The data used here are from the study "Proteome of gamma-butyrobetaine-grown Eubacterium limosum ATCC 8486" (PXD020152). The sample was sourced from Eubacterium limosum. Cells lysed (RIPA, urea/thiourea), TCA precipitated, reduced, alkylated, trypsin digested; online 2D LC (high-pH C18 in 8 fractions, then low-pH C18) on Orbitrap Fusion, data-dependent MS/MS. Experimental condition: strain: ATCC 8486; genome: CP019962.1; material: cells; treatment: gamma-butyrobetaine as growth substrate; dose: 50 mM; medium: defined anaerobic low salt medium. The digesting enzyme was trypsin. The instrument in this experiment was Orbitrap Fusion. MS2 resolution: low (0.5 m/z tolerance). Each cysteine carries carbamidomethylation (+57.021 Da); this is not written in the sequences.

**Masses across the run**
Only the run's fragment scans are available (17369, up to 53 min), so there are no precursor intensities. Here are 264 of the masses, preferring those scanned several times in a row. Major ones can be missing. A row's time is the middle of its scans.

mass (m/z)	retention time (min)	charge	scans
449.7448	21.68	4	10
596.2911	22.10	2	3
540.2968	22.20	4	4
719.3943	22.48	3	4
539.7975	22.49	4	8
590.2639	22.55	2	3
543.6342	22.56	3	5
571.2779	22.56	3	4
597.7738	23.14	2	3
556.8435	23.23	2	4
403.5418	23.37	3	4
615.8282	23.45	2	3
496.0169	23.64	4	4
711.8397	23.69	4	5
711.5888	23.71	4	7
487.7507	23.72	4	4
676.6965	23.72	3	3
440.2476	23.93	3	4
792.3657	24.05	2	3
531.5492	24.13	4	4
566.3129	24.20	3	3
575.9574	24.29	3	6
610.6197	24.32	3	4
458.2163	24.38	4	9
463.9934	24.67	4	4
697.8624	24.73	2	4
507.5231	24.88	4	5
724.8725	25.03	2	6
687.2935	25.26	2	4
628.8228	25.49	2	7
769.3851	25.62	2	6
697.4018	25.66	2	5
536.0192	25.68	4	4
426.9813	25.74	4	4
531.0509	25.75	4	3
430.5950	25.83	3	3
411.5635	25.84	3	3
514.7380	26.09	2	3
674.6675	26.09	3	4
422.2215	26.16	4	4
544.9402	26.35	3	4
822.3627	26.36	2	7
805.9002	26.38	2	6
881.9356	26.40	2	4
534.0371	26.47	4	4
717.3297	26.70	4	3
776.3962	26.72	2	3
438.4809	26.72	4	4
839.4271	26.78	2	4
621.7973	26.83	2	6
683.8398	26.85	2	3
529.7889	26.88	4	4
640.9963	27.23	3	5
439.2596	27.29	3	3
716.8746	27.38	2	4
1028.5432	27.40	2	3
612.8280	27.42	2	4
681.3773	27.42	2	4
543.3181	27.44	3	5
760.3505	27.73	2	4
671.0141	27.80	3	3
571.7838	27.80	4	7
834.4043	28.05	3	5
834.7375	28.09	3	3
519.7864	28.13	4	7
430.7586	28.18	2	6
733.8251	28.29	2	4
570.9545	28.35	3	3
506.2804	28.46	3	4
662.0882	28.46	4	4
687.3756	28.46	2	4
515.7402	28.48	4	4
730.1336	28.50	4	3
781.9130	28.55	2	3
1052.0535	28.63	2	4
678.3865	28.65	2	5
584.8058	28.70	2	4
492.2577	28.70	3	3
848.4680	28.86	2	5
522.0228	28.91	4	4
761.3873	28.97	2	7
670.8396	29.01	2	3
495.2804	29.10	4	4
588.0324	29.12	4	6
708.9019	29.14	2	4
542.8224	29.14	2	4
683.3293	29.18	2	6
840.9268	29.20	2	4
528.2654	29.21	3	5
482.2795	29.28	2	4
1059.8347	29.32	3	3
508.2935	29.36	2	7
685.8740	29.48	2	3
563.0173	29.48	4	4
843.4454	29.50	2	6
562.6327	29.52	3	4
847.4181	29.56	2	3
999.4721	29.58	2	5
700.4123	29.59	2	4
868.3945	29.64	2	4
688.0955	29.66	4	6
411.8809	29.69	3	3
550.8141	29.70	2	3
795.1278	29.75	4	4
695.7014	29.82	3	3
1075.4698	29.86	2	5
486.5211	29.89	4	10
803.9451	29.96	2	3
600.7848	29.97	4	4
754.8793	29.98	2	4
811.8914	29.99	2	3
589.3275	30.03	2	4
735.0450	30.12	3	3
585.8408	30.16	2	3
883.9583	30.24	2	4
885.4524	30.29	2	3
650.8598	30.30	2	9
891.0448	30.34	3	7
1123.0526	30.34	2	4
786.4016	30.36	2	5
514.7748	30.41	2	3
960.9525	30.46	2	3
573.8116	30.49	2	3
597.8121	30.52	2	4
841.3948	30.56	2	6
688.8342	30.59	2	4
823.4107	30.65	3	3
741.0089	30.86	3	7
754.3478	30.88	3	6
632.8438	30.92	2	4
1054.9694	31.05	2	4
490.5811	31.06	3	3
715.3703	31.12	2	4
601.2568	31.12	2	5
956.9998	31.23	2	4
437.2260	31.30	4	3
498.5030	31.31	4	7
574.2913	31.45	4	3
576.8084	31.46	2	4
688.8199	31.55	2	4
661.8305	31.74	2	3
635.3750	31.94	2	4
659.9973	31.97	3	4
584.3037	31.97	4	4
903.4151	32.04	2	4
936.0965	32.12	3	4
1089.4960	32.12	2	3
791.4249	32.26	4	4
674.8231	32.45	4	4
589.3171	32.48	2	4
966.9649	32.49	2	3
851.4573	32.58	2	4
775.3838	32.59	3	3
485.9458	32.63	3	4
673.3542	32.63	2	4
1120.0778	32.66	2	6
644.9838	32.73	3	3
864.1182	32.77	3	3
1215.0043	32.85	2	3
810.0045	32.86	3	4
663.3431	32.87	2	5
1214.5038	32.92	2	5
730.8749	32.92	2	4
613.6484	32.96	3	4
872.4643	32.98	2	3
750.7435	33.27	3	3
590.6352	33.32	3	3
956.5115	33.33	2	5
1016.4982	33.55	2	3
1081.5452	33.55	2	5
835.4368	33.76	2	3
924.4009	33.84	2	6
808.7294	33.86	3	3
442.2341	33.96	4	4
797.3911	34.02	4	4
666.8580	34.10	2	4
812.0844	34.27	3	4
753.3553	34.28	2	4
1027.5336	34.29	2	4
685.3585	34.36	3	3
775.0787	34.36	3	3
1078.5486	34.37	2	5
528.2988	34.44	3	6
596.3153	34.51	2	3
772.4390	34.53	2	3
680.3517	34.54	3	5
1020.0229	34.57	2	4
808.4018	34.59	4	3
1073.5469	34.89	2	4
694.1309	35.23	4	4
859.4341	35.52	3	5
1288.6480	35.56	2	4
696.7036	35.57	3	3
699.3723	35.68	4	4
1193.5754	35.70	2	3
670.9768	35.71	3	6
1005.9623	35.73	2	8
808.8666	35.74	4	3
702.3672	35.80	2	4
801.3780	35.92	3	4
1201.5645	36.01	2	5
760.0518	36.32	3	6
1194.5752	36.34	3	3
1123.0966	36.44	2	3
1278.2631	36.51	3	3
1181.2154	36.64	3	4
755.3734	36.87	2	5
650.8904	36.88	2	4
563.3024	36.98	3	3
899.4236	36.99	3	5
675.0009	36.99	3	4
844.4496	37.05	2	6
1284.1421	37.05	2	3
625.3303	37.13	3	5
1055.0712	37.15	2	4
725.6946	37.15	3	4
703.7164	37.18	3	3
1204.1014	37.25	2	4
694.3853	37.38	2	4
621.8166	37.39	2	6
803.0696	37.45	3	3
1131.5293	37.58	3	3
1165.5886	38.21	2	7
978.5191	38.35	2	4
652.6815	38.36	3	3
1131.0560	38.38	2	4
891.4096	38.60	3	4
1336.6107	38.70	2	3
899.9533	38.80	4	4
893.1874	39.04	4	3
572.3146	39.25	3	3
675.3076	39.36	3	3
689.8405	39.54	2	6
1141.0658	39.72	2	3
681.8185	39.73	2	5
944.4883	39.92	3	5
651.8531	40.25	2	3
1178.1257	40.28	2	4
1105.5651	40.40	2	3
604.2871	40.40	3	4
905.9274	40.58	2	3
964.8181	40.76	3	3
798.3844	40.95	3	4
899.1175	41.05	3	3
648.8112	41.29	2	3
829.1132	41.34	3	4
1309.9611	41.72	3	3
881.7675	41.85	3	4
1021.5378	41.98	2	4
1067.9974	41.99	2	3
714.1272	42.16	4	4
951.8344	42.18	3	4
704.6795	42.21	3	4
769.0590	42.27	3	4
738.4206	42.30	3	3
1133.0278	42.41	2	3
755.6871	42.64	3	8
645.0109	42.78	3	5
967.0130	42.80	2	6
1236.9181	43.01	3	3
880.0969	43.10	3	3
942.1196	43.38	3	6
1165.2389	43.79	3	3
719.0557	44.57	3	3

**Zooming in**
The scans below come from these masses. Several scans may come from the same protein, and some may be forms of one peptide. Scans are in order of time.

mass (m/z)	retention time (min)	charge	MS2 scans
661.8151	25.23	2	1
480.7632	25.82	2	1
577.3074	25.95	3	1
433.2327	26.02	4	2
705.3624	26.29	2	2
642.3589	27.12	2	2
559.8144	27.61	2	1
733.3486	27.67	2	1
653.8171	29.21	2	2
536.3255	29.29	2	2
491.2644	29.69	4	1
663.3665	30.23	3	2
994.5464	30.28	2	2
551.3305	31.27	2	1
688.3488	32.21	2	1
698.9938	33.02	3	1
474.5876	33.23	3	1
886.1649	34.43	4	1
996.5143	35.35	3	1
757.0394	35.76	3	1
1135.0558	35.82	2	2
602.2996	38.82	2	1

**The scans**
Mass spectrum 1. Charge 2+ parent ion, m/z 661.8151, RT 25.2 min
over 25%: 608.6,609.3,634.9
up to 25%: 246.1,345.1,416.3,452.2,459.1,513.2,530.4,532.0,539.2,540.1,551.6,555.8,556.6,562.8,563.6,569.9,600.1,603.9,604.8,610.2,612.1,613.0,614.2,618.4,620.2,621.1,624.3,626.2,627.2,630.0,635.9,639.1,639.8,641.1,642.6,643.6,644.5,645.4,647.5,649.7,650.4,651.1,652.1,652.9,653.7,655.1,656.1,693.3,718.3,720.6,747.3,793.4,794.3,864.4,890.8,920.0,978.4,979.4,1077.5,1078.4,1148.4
Best candidate: NMVNATM(+15.99)EGLAR
Estimated confidence: 90%
Other contenders: none close
Labelled peaks: 345.1 [b3], 416.3 [y4], 459.1 [b4], 513.2 [b5-NH3], 614.2 [b6-NH3], 793.4 [y7], 864.4 [y8], 978.4 [y9], 979.4 [y9 13C]

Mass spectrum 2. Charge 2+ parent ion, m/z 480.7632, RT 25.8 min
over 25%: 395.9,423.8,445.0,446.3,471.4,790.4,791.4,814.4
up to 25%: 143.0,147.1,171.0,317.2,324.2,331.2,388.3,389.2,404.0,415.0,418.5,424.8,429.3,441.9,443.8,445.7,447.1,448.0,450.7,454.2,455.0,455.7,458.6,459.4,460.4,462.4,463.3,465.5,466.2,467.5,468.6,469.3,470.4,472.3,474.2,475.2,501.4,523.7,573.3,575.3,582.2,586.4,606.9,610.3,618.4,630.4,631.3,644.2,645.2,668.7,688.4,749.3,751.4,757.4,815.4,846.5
Best candidate: AVCELAGIK
Estimated confidence: 99%
Other contenders: none close
Labelled peaks: 143.0 [a2], 147.1 [y1], 171.0 [b2], 317.2 [y3], 331.2 [b3], 388.3 [y4], 395.9 [y7 2+], 445.0 [y8 2+], 501.4 [y5], 573.3 [b5], 630.4 [y6], 631.3 [y6 13C], 644.2 [b6], 790.4 [y7], 791.4 [y7 13C], 814.4 [b8], 815.4 [b8 13C]

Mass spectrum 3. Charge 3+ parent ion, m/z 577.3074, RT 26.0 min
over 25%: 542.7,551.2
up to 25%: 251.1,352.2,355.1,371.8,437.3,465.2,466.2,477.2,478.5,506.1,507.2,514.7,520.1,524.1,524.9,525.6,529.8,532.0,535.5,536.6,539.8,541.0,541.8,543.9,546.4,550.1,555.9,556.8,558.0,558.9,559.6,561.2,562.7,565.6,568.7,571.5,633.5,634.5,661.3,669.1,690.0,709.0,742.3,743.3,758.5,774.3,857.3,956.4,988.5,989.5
Best candidate: LTHLPVIVDPSHGCGK
Estimated confidence: 99%
Other contenders: none close
Labelled peaks: 352.2 [b3], 371.8 [y7 2+], 465.2 [b4], 466.2 [b4 13C], 506.1 [y14 3+], 535.5 [y10 2+], 539.8 [y15 3+], 571.5 [parent-H2O 3+], 633.5 [y12 2+], 690.0 [y13 2+], 742.3 [y7], 743.3 [y7 13C], 758.5 [y14 2+]

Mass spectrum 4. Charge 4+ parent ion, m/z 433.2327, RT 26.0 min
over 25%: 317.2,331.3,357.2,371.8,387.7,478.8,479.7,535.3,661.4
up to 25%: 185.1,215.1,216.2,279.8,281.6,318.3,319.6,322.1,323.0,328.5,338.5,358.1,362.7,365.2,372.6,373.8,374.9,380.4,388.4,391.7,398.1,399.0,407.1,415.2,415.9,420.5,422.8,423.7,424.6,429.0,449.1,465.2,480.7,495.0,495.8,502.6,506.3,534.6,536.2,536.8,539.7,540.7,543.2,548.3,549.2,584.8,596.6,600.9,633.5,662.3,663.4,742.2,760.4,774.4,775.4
Same neutral mass as scan 3, at another charge and at about the same time. Recurring here: that scan's b4, y7 2+, y10 2+ and y15 3+.
Best candidate: LTHLPVIVDPSHGCGK
Estimated confidence: 99%
Other contenders: none close
Labelled peaks: 215.1 [b2], 319.6 [y9 3+], 331.3 [b6 2+], 357.2 [y10 3+], 371.8 [y7 2+], 387.7 [b7 2+], 422.8 [y12 3+], 465.2 [b4], 478.8 [y9 2+], 495.0 [b9 2+], 535.3 [y10 2+], 539.7 [y15 3+], 543.2 [b10 2+], 661.4 [b6], 662.3 [b6 13C], 774.4 [b7]

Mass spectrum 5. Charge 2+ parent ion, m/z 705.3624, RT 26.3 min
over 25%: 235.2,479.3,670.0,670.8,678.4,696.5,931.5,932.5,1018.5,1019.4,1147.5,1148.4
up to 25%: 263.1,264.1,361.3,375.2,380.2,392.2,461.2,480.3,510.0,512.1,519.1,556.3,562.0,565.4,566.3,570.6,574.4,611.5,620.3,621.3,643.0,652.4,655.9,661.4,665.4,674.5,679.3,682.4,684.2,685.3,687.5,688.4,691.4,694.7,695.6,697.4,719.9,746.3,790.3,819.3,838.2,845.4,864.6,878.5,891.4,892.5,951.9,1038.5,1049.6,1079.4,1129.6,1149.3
Best candidate: VYESPDVTGTLTK
Estimated confidence: 99%
Other contenders: none close
Labelled peaks: 235.2 [a2], 263.1 [b2], 361.3 [y3], 392.2 [b3], 461.2 [b4-H2O], 479.3 [b4], 480.3 [b4 13C], 519.1 [y5], 565.4 [y11-H2O 2+], 574.4 [y11 2+], 620.3 [y6], 621.3 [y6 13C], 655.9 [y12 2+], 696.5 [parent-H2O 2+], 790.3 [b7], 891.4 [b8], 931.5 [y9], 932.5 [y9 13C], 1018.5 [y10], 1019.4 [y10 13C], 1129.6 [y11-H2O], 1147.5 [y11], 1148.4 [y11 13C]

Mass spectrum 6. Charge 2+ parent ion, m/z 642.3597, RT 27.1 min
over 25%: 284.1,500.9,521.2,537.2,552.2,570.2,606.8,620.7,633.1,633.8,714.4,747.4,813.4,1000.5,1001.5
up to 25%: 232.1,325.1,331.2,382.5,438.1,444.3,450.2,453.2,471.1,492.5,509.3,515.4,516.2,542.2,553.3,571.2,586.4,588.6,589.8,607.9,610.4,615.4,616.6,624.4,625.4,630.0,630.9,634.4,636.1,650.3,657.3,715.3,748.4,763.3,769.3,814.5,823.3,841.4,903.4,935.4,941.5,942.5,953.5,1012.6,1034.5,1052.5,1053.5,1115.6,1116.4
Best candidate: EAAAQVGAAALVGR
Estimated confidence: 99%
Other contenders: none close
Labelled peaks: 232.1 [y2], 325.1 [b4-H2O], 331.2 [y3], 444.3 [y4], 453.2 [b5-H2O], 471.1 [b5], 515.4 [y5], 542.2 [a6 or y12 2+], 552.2 [b6-H2O], 570.2 [b6], 571.2 [b6 13C], 586.4 [y6], 633.1 [parent-H2O 2+], 657.3 [y7], 714.4 [y8], 715.3 [y8 13C], 769.3 [b9], 813.4 [y9], 814.5 [y9 13C], 823.3 [b10-NH3], 935.4 [b11-H2O], 941.5 [y10], 942.5 [y10 13C], 953.5 [b11], 1012.6 [y11], 1034.5 [b12-H2O], 1052.5 [b12], 1053.5 [b12 13C]

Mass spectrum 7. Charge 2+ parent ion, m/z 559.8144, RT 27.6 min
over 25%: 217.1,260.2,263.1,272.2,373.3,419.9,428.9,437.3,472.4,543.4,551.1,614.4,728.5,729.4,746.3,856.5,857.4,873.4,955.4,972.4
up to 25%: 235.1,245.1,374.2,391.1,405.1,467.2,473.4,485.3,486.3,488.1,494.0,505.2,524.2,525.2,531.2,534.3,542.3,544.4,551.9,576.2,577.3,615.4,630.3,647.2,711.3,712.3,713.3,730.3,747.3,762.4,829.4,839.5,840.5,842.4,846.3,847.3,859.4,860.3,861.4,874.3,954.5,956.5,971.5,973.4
Best candidate: FDQNAAVLIK
Estimated confidence: 99%
Other contenders: none close
Labelled peaks: 235.1 [a2], 245.1 [b2-H2O], 260.2 [y2], 263.1 [b2], 272.2 [y5 2+], 373.3 [y3], 374.2 [y3 13C], 391.1 [b3], 428.9 [y8 2+], 472.4 [y4], 473.4 [y4 13C], 486.3 [y9 2+], 488.1 [b4-NH3], 505.2 [b4], 543.4 [y5], 544.4 [y5 13C], 551.1 [parent-H2O 2+], 576.2 [b5], 577.3 [b5 13C], 614.4 [y6], 615.4 [y6 13C], 630.3 [b6-NH3], 647.2 [b6], 711.3 [y7-NH3], 728.5 [y7], 746.3 [b7], 747.3 [b7 13C], 839.5 [y8-NH3], 842.4 [b8-NH3], 856.5 [y8], 857.4 [y8 13C], 859.4 [b8], 860.3 [b8 13C], 954.5 [b9-H2O or y9-NH3], 955.4 [b9-NH3], 956.5 [b9-NH3 13C], 971.5 [y9], 972.4 [b9], 973.4 [b9 13C]

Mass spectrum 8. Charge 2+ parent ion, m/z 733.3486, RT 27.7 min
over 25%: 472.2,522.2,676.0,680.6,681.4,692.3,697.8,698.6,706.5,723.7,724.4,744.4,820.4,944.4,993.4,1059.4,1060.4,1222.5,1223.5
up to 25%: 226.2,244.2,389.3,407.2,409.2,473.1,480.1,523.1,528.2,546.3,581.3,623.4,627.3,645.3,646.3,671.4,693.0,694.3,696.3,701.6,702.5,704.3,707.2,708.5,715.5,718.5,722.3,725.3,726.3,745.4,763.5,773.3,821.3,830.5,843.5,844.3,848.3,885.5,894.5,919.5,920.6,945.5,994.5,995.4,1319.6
Best candidate: DKYDTVYTAFDK
Estimated confidence: 99%
Other contenders: none close
Labelled peaks: 226.2 [b2-H2O], 244.2 [b2], 407.2 [b3], 409.2 [y3], 480.1 [y4], 522.2 [b4], 523.1 [b4 13C], 581.3 [y5], 676.0 [y11 2+], 704.3 [b6-H2O], 722.3 [b6], 724.4 [parent-H2O 2+], 726.3 [y6-H2O], 744.4 [y6], 745.4 [y6 13C], 843.5 [y7], 885.5 [b7], 944.4 [y8], 945.5 [y8 13C], 1059.4 [y9], 1060.4 [y9 13C], 1222.5 [y10], 1223.5 [y10 13C], 1319.6 [b11]

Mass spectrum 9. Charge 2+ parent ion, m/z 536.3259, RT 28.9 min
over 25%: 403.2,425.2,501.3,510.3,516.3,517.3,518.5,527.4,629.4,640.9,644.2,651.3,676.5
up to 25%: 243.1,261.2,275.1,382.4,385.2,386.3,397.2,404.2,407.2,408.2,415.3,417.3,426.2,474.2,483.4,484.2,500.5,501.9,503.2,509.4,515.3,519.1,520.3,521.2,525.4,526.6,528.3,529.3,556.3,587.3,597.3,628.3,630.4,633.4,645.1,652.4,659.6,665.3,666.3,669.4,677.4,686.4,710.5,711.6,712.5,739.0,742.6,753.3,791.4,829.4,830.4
Best candidate: ELSLIIQQK
Estimated confidence: 99%
Other contenders: none close
Labelled peaks: 243.1 [b2], 275.1 [y2], 385.2 [y3-H2O], 403.2 [y3], 404.2 [y3 13C], 415.3 [y7 2+ or a4], 425.2 [b4-H2O], 426.2 [b4-H2O 13C], 516.3 [y4], 517.3 [y4 13C], 527.4 [parent-H2O 2+], 556.3 [b5], 629.4 [y5], 630.4 [y5 13C], 651.3 [b6-H2O], 652.4 [b6-H2O 13C], 669.4 [b6], 742.6 [y6], 829.4 [y7], 830.4 [y7 13C]

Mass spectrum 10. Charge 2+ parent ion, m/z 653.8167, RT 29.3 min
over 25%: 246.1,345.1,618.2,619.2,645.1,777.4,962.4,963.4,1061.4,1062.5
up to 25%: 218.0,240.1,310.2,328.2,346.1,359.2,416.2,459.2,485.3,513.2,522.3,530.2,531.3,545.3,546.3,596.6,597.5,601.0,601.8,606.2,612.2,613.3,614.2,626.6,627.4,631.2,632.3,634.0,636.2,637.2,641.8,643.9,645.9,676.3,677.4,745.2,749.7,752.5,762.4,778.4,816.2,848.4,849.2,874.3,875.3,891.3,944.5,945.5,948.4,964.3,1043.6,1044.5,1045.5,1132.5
Against scan 1, the neutral mass is about 16.00 Da lighter. Shared peaks include scan 1's b3, b4 and y4. Moved by the same mass: that scan's y7 to 777.4, y8 to 848.4, y9 to 962.4.
Best candidate: NMVNATMEGLAR
Estimated confidence: 99%
Other contenders: none close
Labelled peaks: 218.0 [a2], 246.1 [y2 or b2], 328.2 [b3-NH3], 345.1 [b3], 359.2 [y3], 416.2 [y4], 459.2 [b4], 513.2 [b5-NH3], 530.2 [b5], 545.3 [y5], 546.3 [y5 13C], 631.2 [b6], 632.3 [b6 13C], 645.1 [parent-H2O 2+], 676.3 [y6], 677.4 [y6 13C], 745.2 [b7-NH3], 762.4 [b7], 777.4 [y7], 778.4 [y7 13C], 848.4 [y8], 849.2 [y8 13C], 874.3 [b8-NH3], 875.3 [b8-NH3 13C], 891.3 [b8], 944.5 [y9-H2O], 948.4 [b9], 962.4 [y9], 963.4 [y9 13C], 1061.4 [y10 or b10], 1132.5 [b11]

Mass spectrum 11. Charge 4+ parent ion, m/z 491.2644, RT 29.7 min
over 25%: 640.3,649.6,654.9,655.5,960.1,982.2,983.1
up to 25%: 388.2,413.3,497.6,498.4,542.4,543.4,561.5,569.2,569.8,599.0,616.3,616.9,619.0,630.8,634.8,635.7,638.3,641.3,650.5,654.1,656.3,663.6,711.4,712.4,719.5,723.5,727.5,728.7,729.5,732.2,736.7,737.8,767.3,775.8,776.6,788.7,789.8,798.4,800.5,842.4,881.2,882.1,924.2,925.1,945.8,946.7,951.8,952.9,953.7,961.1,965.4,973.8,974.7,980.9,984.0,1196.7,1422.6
Best candidate: no peptide assigned

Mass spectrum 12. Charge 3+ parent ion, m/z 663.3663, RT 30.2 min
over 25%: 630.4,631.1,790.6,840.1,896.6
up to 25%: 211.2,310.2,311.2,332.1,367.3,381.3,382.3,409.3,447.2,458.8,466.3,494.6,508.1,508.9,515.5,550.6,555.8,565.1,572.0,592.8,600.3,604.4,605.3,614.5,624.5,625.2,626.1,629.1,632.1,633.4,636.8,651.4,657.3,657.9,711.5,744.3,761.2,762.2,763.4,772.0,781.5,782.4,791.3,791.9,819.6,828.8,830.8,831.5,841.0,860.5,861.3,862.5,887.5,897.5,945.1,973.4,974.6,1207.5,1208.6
Best candidate: VPLVGTTIPHLVQGEDGAGK
Estimated confidence: 99%
Other contenders: none close
Labelled peaks: 310.2 [b3], 381.3 [a4 or y8 2+], 409.3 [b4], 447.2 [y5], 466.3 [b5], 565.1 [b11 2+], 604.4 [y12 2+], 614.5 [b12 2+], 630.4 [y19 3+], 633.4 [y7], 711.5 [y14 2+], 744.3 [y8-NH3], 762.2 [y15 2+], 781.5 [b8], 782.4 [b8 13C], 790.6 [y16 2+], 840.1 [y17 2+], 860.5 [y9], 861.3 [y9 13C], 887.5 [y18-H2O 2+], 896.6 [y18 2+], 945.1 [y19 2+]

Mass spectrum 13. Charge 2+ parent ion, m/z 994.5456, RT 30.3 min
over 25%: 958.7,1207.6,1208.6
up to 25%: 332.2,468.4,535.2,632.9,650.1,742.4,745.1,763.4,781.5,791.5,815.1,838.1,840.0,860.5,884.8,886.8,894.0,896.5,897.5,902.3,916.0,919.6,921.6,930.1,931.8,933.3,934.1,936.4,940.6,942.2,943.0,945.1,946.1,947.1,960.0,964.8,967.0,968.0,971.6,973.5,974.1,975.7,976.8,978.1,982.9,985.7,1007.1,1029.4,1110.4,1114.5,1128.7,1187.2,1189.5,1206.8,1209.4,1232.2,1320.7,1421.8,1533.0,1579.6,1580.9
The same neutral mass as scan 12, at another charge and at about the same time. Recurring here: scan 12's b8, y17 2+, y18 2+ and y19 2+.
Best candidate: VPLVGTTIPHLVQGEDGAGK
Estimated confidence: 99%
Other contenders: none close
Labelled peaks: 332.2 [y4], 763.4 [b8-H2O], 781.5 [b8], 840.0 [y17 2+], 860.5 [y9 or b9-H2O], 896.5 [y18 2+], 945.1 [y19 2+], 973.5 [y10], 985.7 [parent-H2O 2+], 1110.4 [y11], 1128.7 [b11], 1189.5 [y12-H2O], 1207.6 [y12], 1208.6 [y12 13C], 1320.7 [y13], 1421.8 [y14]

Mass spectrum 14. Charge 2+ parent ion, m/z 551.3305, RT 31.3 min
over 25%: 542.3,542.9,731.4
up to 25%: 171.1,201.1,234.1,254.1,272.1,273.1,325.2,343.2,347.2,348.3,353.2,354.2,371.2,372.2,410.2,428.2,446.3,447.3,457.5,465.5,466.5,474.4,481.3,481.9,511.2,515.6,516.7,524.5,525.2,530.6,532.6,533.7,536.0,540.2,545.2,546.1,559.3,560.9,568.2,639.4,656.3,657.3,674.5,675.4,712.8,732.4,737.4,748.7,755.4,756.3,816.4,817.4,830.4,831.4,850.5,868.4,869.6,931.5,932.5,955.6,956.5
Best candidate: GLTVGDIVISK
Estimated confidence: 99%
Other contenders: none close
Labelled peaks: 234.1 [y2], 254.1 [b3-H2O], 272.1 [b3], 347.2 [y3], 353.2 [b4-H2O], 354.2 [b4-H2O 13C], 371.2 [b4], 372.2 [b4 13C], 446.3 [y4], 447.3 [y4 13C], 466.5 [y9 2+], 525.2 [b6-H2O], 542.3 [parent-H2O 2+], 656.3 [b7], 657.3 [b7 13C], 674.5 [y6], 675.4 [y6 13C], 731.4 [y7], 732.4 [y7 13C], 737.4 [b8-H2O], 755.4 [b8], 756.3 [b8 13C], 830.4 [y8], 831.4 [y8 13C], 868.4 [b9], 869.6 [b9 13C], 931.5 [y9], 932.5 [y9 13C], 955.6 [b10], 956.5 [b10 13C]

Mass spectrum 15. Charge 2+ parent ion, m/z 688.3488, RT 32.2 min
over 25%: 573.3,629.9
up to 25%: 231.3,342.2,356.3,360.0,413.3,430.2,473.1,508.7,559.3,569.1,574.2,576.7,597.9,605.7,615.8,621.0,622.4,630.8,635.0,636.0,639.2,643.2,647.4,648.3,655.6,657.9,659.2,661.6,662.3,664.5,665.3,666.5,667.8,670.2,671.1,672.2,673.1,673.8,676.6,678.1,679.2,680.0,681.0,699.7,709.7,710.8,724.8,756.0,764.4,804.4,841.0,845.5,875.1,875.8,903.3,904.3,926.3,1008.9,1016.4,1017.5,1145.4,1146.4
Best candidate: RGDGAEM(+15.99)AVIELV
Estimated confidence: 99%
Other contenders: none close
Labelled peaks: 231.3 [y2], 342.2 [y3-H2O], 473.1 [y4], 569.1 [b6-NH3], 573.3 [b11 2+], 629.9 [b12 2+], 643.2 [y6], 679.2 [parent-H2O 2+], 804.4 [b8], 903.3 [b9], 904.3 [b9 13C], 1016.4 [b10], 1017.5 [b10 13C], 1145.4 [b11], 1146.4 [b11 13C]

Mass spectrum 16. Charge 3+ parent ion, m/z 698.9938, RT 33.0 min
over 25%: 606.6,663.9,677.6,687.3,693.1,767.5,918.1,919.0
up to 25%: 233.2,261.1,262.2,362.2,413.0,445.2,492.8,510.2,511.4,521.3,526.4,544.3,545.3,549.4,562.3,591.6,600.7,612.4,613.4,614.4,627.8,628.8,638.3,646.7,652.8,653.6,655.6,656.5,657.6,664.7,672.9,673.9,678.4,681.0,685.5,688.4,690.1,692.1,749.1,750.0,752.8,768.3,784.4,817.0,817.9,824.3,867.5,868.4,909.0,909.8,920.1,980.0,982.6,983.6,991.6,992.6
Best candidate: LFTTVFCELCGEGAPEHK
Estimated confidence: 50%
Other contenders: IFTTVFCELCGEGAPEHK (50%)
Labelled peaks, assuming the first: 233.2 [a2], 261.1 [b2], 362.2 [b3], 492.8 [y9 2+], 510.2 [y4], 511.4 [y4 13C], 544.3 [b5-H2O], 545.3 [b5-H2O 13C], 549.4 [y10 2+], 562.3 [b5], 638.3 [y6], 693.1 [parent-H2O 3+], 767.5 [y13 2+ or y7], 817.0 [y14 2+], 824.3 [y8], 867.5 [y15 2+], 918.1 [y16 2+], 991.6 [y17 2+]

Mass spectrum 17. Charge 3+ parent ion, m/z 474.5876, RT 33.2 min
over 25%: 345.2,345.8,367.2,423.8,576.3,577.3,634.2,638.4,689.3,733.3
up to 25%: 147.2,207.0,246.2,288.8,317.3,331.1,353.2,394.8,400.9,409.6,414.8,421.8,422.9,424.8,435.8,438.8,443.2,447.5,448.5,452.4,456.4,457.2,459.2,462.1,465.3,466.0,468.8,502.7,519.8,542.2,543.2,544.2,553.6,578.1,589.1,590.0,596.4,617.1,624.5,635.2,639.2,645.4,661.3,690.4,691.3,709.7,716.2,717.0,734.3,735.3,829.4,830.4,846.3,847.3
Best candidate: YANIGDVIVCAVK
Estimated confidence: 99%
Other contenders: none close
Labelled peaks: 147.2 [y1], 207.0 [a2], 246.2 [y2], 288.8 [y5 2+], 331.1 [b3-H2O], 345.2 [y6 2+], 367.2 [b7 2+], 394.8 [y7 2+], 414.8 [b8-H2O 2+], 423.8 [b8 2+], 452.4 [y8 2+], 459.2 [y4-H2O], 462.1 [b4], 468.8 [parent-H2O 3+], 553.6 [b10 2+], 576.3 [y5], 577.3 [y5 13C], 589.1 [b11 2+], 634.2 [b6], 635.2 [b6 13C], 638.4 [b12 2+], 689.3 [y6], 690.4 [y6 13C], 733.3 [b7], 734.3 [b7 13C], 846.3 [b8], 847.3 [b8 13C]

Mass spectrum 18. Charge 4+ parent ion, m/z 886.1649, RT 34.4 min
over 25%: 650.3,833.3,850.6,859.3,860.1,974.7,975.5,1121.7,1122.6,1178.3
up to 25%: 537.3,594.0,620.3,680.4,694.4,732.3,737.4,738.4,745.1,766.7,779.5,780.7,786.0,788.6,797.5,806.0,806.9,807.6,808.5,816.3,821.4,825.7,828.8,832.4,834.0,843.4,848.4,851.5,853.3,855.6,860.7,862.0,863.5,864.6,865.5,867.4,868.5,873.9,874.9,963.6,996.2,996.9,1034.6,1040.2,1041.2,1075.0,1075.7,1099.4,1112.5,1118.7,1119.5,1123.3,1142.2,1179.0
Best candidate: DAMSSKPGANNLIYMPYLTGEQSPHFDLQCR as its M+1 isotope
Estimated confidence: 90%
Other contenders: none close
Labelled peaks: 594.0 [b12 2+], 620.3 [b6], 650.3 [y16 3+ or b13 2+], 737.4 [y12 2+], 797.5 [b15 2+], 821.4 [y6-NH3], 974.7 [y16 2+ or y25 3+], 1034.6 [b19 2+], 1040.2 [y17 2+], 1121.7 [y18 2+], 1178.3 [y19 2+]

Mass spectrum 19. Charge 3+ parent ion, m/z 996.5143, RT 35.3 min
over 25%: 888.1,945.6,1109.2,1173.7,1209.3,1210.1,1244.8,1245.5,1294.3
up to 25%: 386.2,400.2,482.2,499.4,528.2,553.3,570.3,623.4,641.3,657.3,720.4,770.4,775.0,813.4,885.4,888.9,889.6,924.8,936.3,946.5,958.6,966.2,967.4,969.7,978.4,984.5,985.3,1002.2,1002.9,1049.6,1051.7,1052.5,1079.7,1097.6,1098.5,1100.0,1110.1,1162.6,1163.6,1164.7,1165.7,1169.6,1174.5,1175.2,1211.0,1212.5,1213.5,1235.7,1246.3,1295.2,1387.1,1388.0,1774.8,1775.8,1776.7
Best candidate: unassigned

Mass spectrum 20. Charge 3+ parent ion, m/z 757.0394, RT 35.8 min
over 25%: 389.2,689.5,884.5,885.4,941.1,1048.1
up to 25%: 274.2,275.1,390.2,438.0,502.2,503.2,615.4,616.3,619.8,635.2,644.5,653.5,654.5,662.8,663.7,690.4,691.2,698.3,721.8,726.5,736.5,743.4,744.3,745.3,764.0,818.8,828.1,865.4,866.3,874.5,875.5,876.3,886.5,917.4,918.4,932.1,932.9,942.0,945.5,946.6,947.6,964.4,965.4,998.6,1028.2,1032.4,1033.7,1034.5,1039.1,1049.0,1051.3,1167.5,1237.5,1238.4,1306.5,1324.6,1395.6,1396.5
Best candidate: LTGEYATEVSDASAMQLLDVR
Estimated confidence: 99%
Other contenders: none close
Labelled peaks: 274.2 [y2], 389.2 [y3], 390.2 [y3 13C], 502.2 [y4], 503.2 [y4 13C], 615.4 [y5], 616.3 [y5 13C], 635.2 [b6], 662.8 [b13 2+], 689.5 [b14-H2O 2+], 698.3 [b14 2+], 726.5 [y6-NH3], 736.5 [b7], 743.4 [y6], 744.3 [y6 13C], 764.0 [b15 2+], 818.8 [b16-H2O 2+], 828.1 [b16 2+], 865.4 [b8], 874.5 [y7], 884.5 [b17 2+], 932.1 [b18-H2O 2+], 941.1 [b18 2+], 945.5 [y8], 964.4 [b9], 965.4 [b9 13C], 998.6 [b19 2+], 1032.4 [y9], 1039.1 [b20-H2O 2+], 1048.1 [b20 2+], 1051.3 [b10], 1237.5 [b12], 1238.4 [b12 13C], 1306.5 [b13-H2O], 1324.6 [b13], 1395.6 [b14], 1396.5 [b14 13C]

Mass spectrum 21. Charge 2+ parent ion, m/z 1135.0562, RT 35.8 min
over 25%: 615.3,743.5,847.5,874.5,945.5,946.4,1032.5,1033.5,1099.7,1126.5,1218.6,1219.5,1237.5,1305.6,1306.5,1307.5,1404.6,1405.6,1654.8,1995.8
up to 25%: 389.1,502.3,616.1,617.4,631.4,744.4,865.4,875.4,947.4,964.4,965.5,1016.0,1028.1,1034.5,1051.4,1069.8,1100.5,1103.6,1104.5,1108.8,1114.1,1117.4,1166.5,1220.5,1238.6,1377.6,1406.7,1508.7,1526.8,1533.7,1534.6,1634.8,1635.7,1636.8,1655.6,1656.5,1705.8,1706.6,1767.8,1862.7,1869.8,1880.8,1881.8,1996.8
The same neutral mass as scan 20, at another charge and at about the same time. Recurring here: scan 20's b12, y3, y4, y5, y6, y7, y8 and y9.
Best candidate: LTGEYATEVSDASAMQLLDVR
Estimated confidence: 99%
Other contenders: none close
Labelled peaks: 389.1 [y3], 502.3 [y4], 615.3 [y5], 616.1 [y5 13C], 743.5 [y6], 744.4 [y6 13C], 847.5 [b8-H2O], 865.4 [b8], 874.5 [y7], 875.4 [y7 13C], 945.5 [y8], 946.4 [b9-H2O], 947.4 [b9-H2O 13C], 964.4 [b9], 1028.1 [y19 2+], 1032.5 [y9], 1051.4 [b10], 1103.6 [y10], 1104.5 [y10 13C], 1166.5 [b11], 1218.6 [y11], 1219.5 [b12-H2O], 1220.5 [b12-H2O 13C], 1237.5 [b12], 1238.6 [b12 13C], 1305.6 [y12], 1306.5 [y12 13C], 1377.6 [b14-H2O], 1404.6 [y13], 1405.6 [y13 13C], 1508.7 [b15-H2O], 1533.7 [y14], 1634.8 [y15], 1635.7 [y15 13C], 1654.8 [b16], 1655.6 [b16 13C], 1705.8 [y16], 1706.6 [y16 13C], 1767.8 [b17], 1862.7 [b18-H2O], 1880.8 [b18], 1881.8 [b18 13C], 1995.8 [b19], 1996.8 [b19 13C]

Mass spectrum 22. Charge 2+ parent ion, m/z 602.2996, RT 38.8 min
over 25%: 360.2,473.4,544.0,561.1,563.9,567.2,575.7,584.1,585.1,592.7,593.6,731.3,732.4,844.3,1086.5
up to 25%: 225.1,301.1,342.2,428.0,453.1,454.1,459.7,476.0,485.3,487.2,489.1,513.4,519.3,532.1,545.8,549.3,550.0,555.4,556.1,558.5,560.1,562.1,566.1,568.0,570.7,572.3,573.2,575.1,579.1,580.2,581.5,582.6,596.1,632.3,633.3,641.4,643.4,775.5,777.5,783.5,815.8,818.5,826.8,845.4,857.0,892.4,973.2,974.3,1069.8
Against scan 15, the neutral mass is about 172.10 Da lighter. Recurring here: that scan's y4 and y6. Moved by the same mass: that scan's b8 to 632.3 (b7 here), b9 to 731.3 (b8 here), b10 to 844.3 (b9 here).
Best candidate: GDGAEMAVIELV
Estimated confidence: 99%
Other contenders: none close
Labelled peaks: 301.1 [b4], 342.2 [y3-H2O], 360.2 [y3], 473.4 [y4], 561.1 [b6], 572.3 [y5], 632.3 [b7], 633.3 [b7 13C], 643.4 [y6], 731.3 [b8], 732.4 [b8 13C], 844.3 [b9], 845.4 [b9 13C], 1086.5 [b11]

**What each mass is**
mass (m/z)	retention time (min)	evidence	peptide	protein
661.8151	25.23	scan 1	NMVNATM(+15.99)EGLAR	rpsE
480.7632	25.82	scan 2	AVCELAGIK	rpsE
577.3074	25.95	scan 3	LTHLPVIVDPSHGCGK	Phospho-2-dehydro-3-deoxyheptonate aldolase (A0A6N3FU46)
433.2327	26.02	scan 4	LTHLPVIVDPSHGCGK	Phospho-2-dehydro-3-deoxyheptonate aldolase (A0A6N3FU46)
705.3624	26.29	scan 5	VYESPDVTGTLTK	Xylulose kinase (A0A6N3B300)
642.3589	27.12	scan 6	EAAAQVGAAALVGR	adenosylhomocysteine nucleosidase (A0AAC9QT05)
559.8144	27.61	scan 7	FDQNAAVLIK	rplN
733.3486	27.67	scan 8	DKYDTVYTAFDK	Xylulose kinase (A0A6N3B300)
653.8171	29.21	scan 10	NMVNATMEGLAR	rpsE
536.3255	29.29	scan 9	ELSLIIQQK	rbfA
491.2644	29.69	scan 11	unassigned	-
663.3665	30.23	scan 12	VPLVGTTIPHLVQGEDGAGK	rpsE
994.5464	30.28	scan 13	VPLVGTTIPHLVQGEDGAGK	rpsE
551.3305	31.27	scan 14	GLTVGDIVISK	adenosylhomocysteine nucleosidase (A0AAC9QT05)
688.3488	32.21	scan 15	RGDGAEM(+15.99)AVIELV	rplQ
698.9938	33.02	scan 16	LFTTVFCELCGEGAPEHK (I or L uncertain)	FmdE family protein (A0ABT5UMM4)
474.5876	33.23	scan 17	YANIGDVIVCAVK	rplN
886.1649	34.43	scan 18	DAMSSKPGANNLIYMPYLTGEQSPHFDLQCR as its M+1 isotope	Xylulose kinase (A0A6N3B300)
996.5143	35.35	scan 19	unassigned	-
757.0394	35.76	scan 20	LTGEYATEVSDASAMQLLDVR	Xylulose kinase (A0A6N3B300)
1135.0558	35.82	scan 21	LTGEYATEVSDASAMQLLDVR	Xylulose kinase (A0A6N3B300)
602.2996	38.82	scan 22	GDGAEMAVIELV	rplQ

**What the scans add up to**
- Scans 1, 2, 10, 12 and 13: 3 peptides of Small ribosomal subunit protein uS5 (rpsE, A0A0U3F725). These scans cover residues 76-95, 115-123 and 137-148 of its 168 residues.
- Scans 5, 8, 18, 20 and 21: 4 peptides of Xylulose kinase (xylB_5, A0A6N3B300). These scans cover residues 166-186, 208-220, 325-355 and 475-486 of its 501 residues.
- Scans 6 and 14: 2 peptides of adenosylhomocysteine nucleosidase (B2M23_06015, A0AAC9QT05). These scans cover residues 83-93 and 132-145 of its 229 residues.
- Scans 7 and 17: 2 peptides of Large ribosomal subunit protein uL14 (rplN, A0A0U3EDC3). These scans cover residues 32-44 and 79-88 of its 122 residues.
- Scans 15 and 22: 2 peptides of Large ribosomal subunit protein bL17 (rplQ, A0AAC9QT67). These scans cover residues 101-113 of its 113 residues.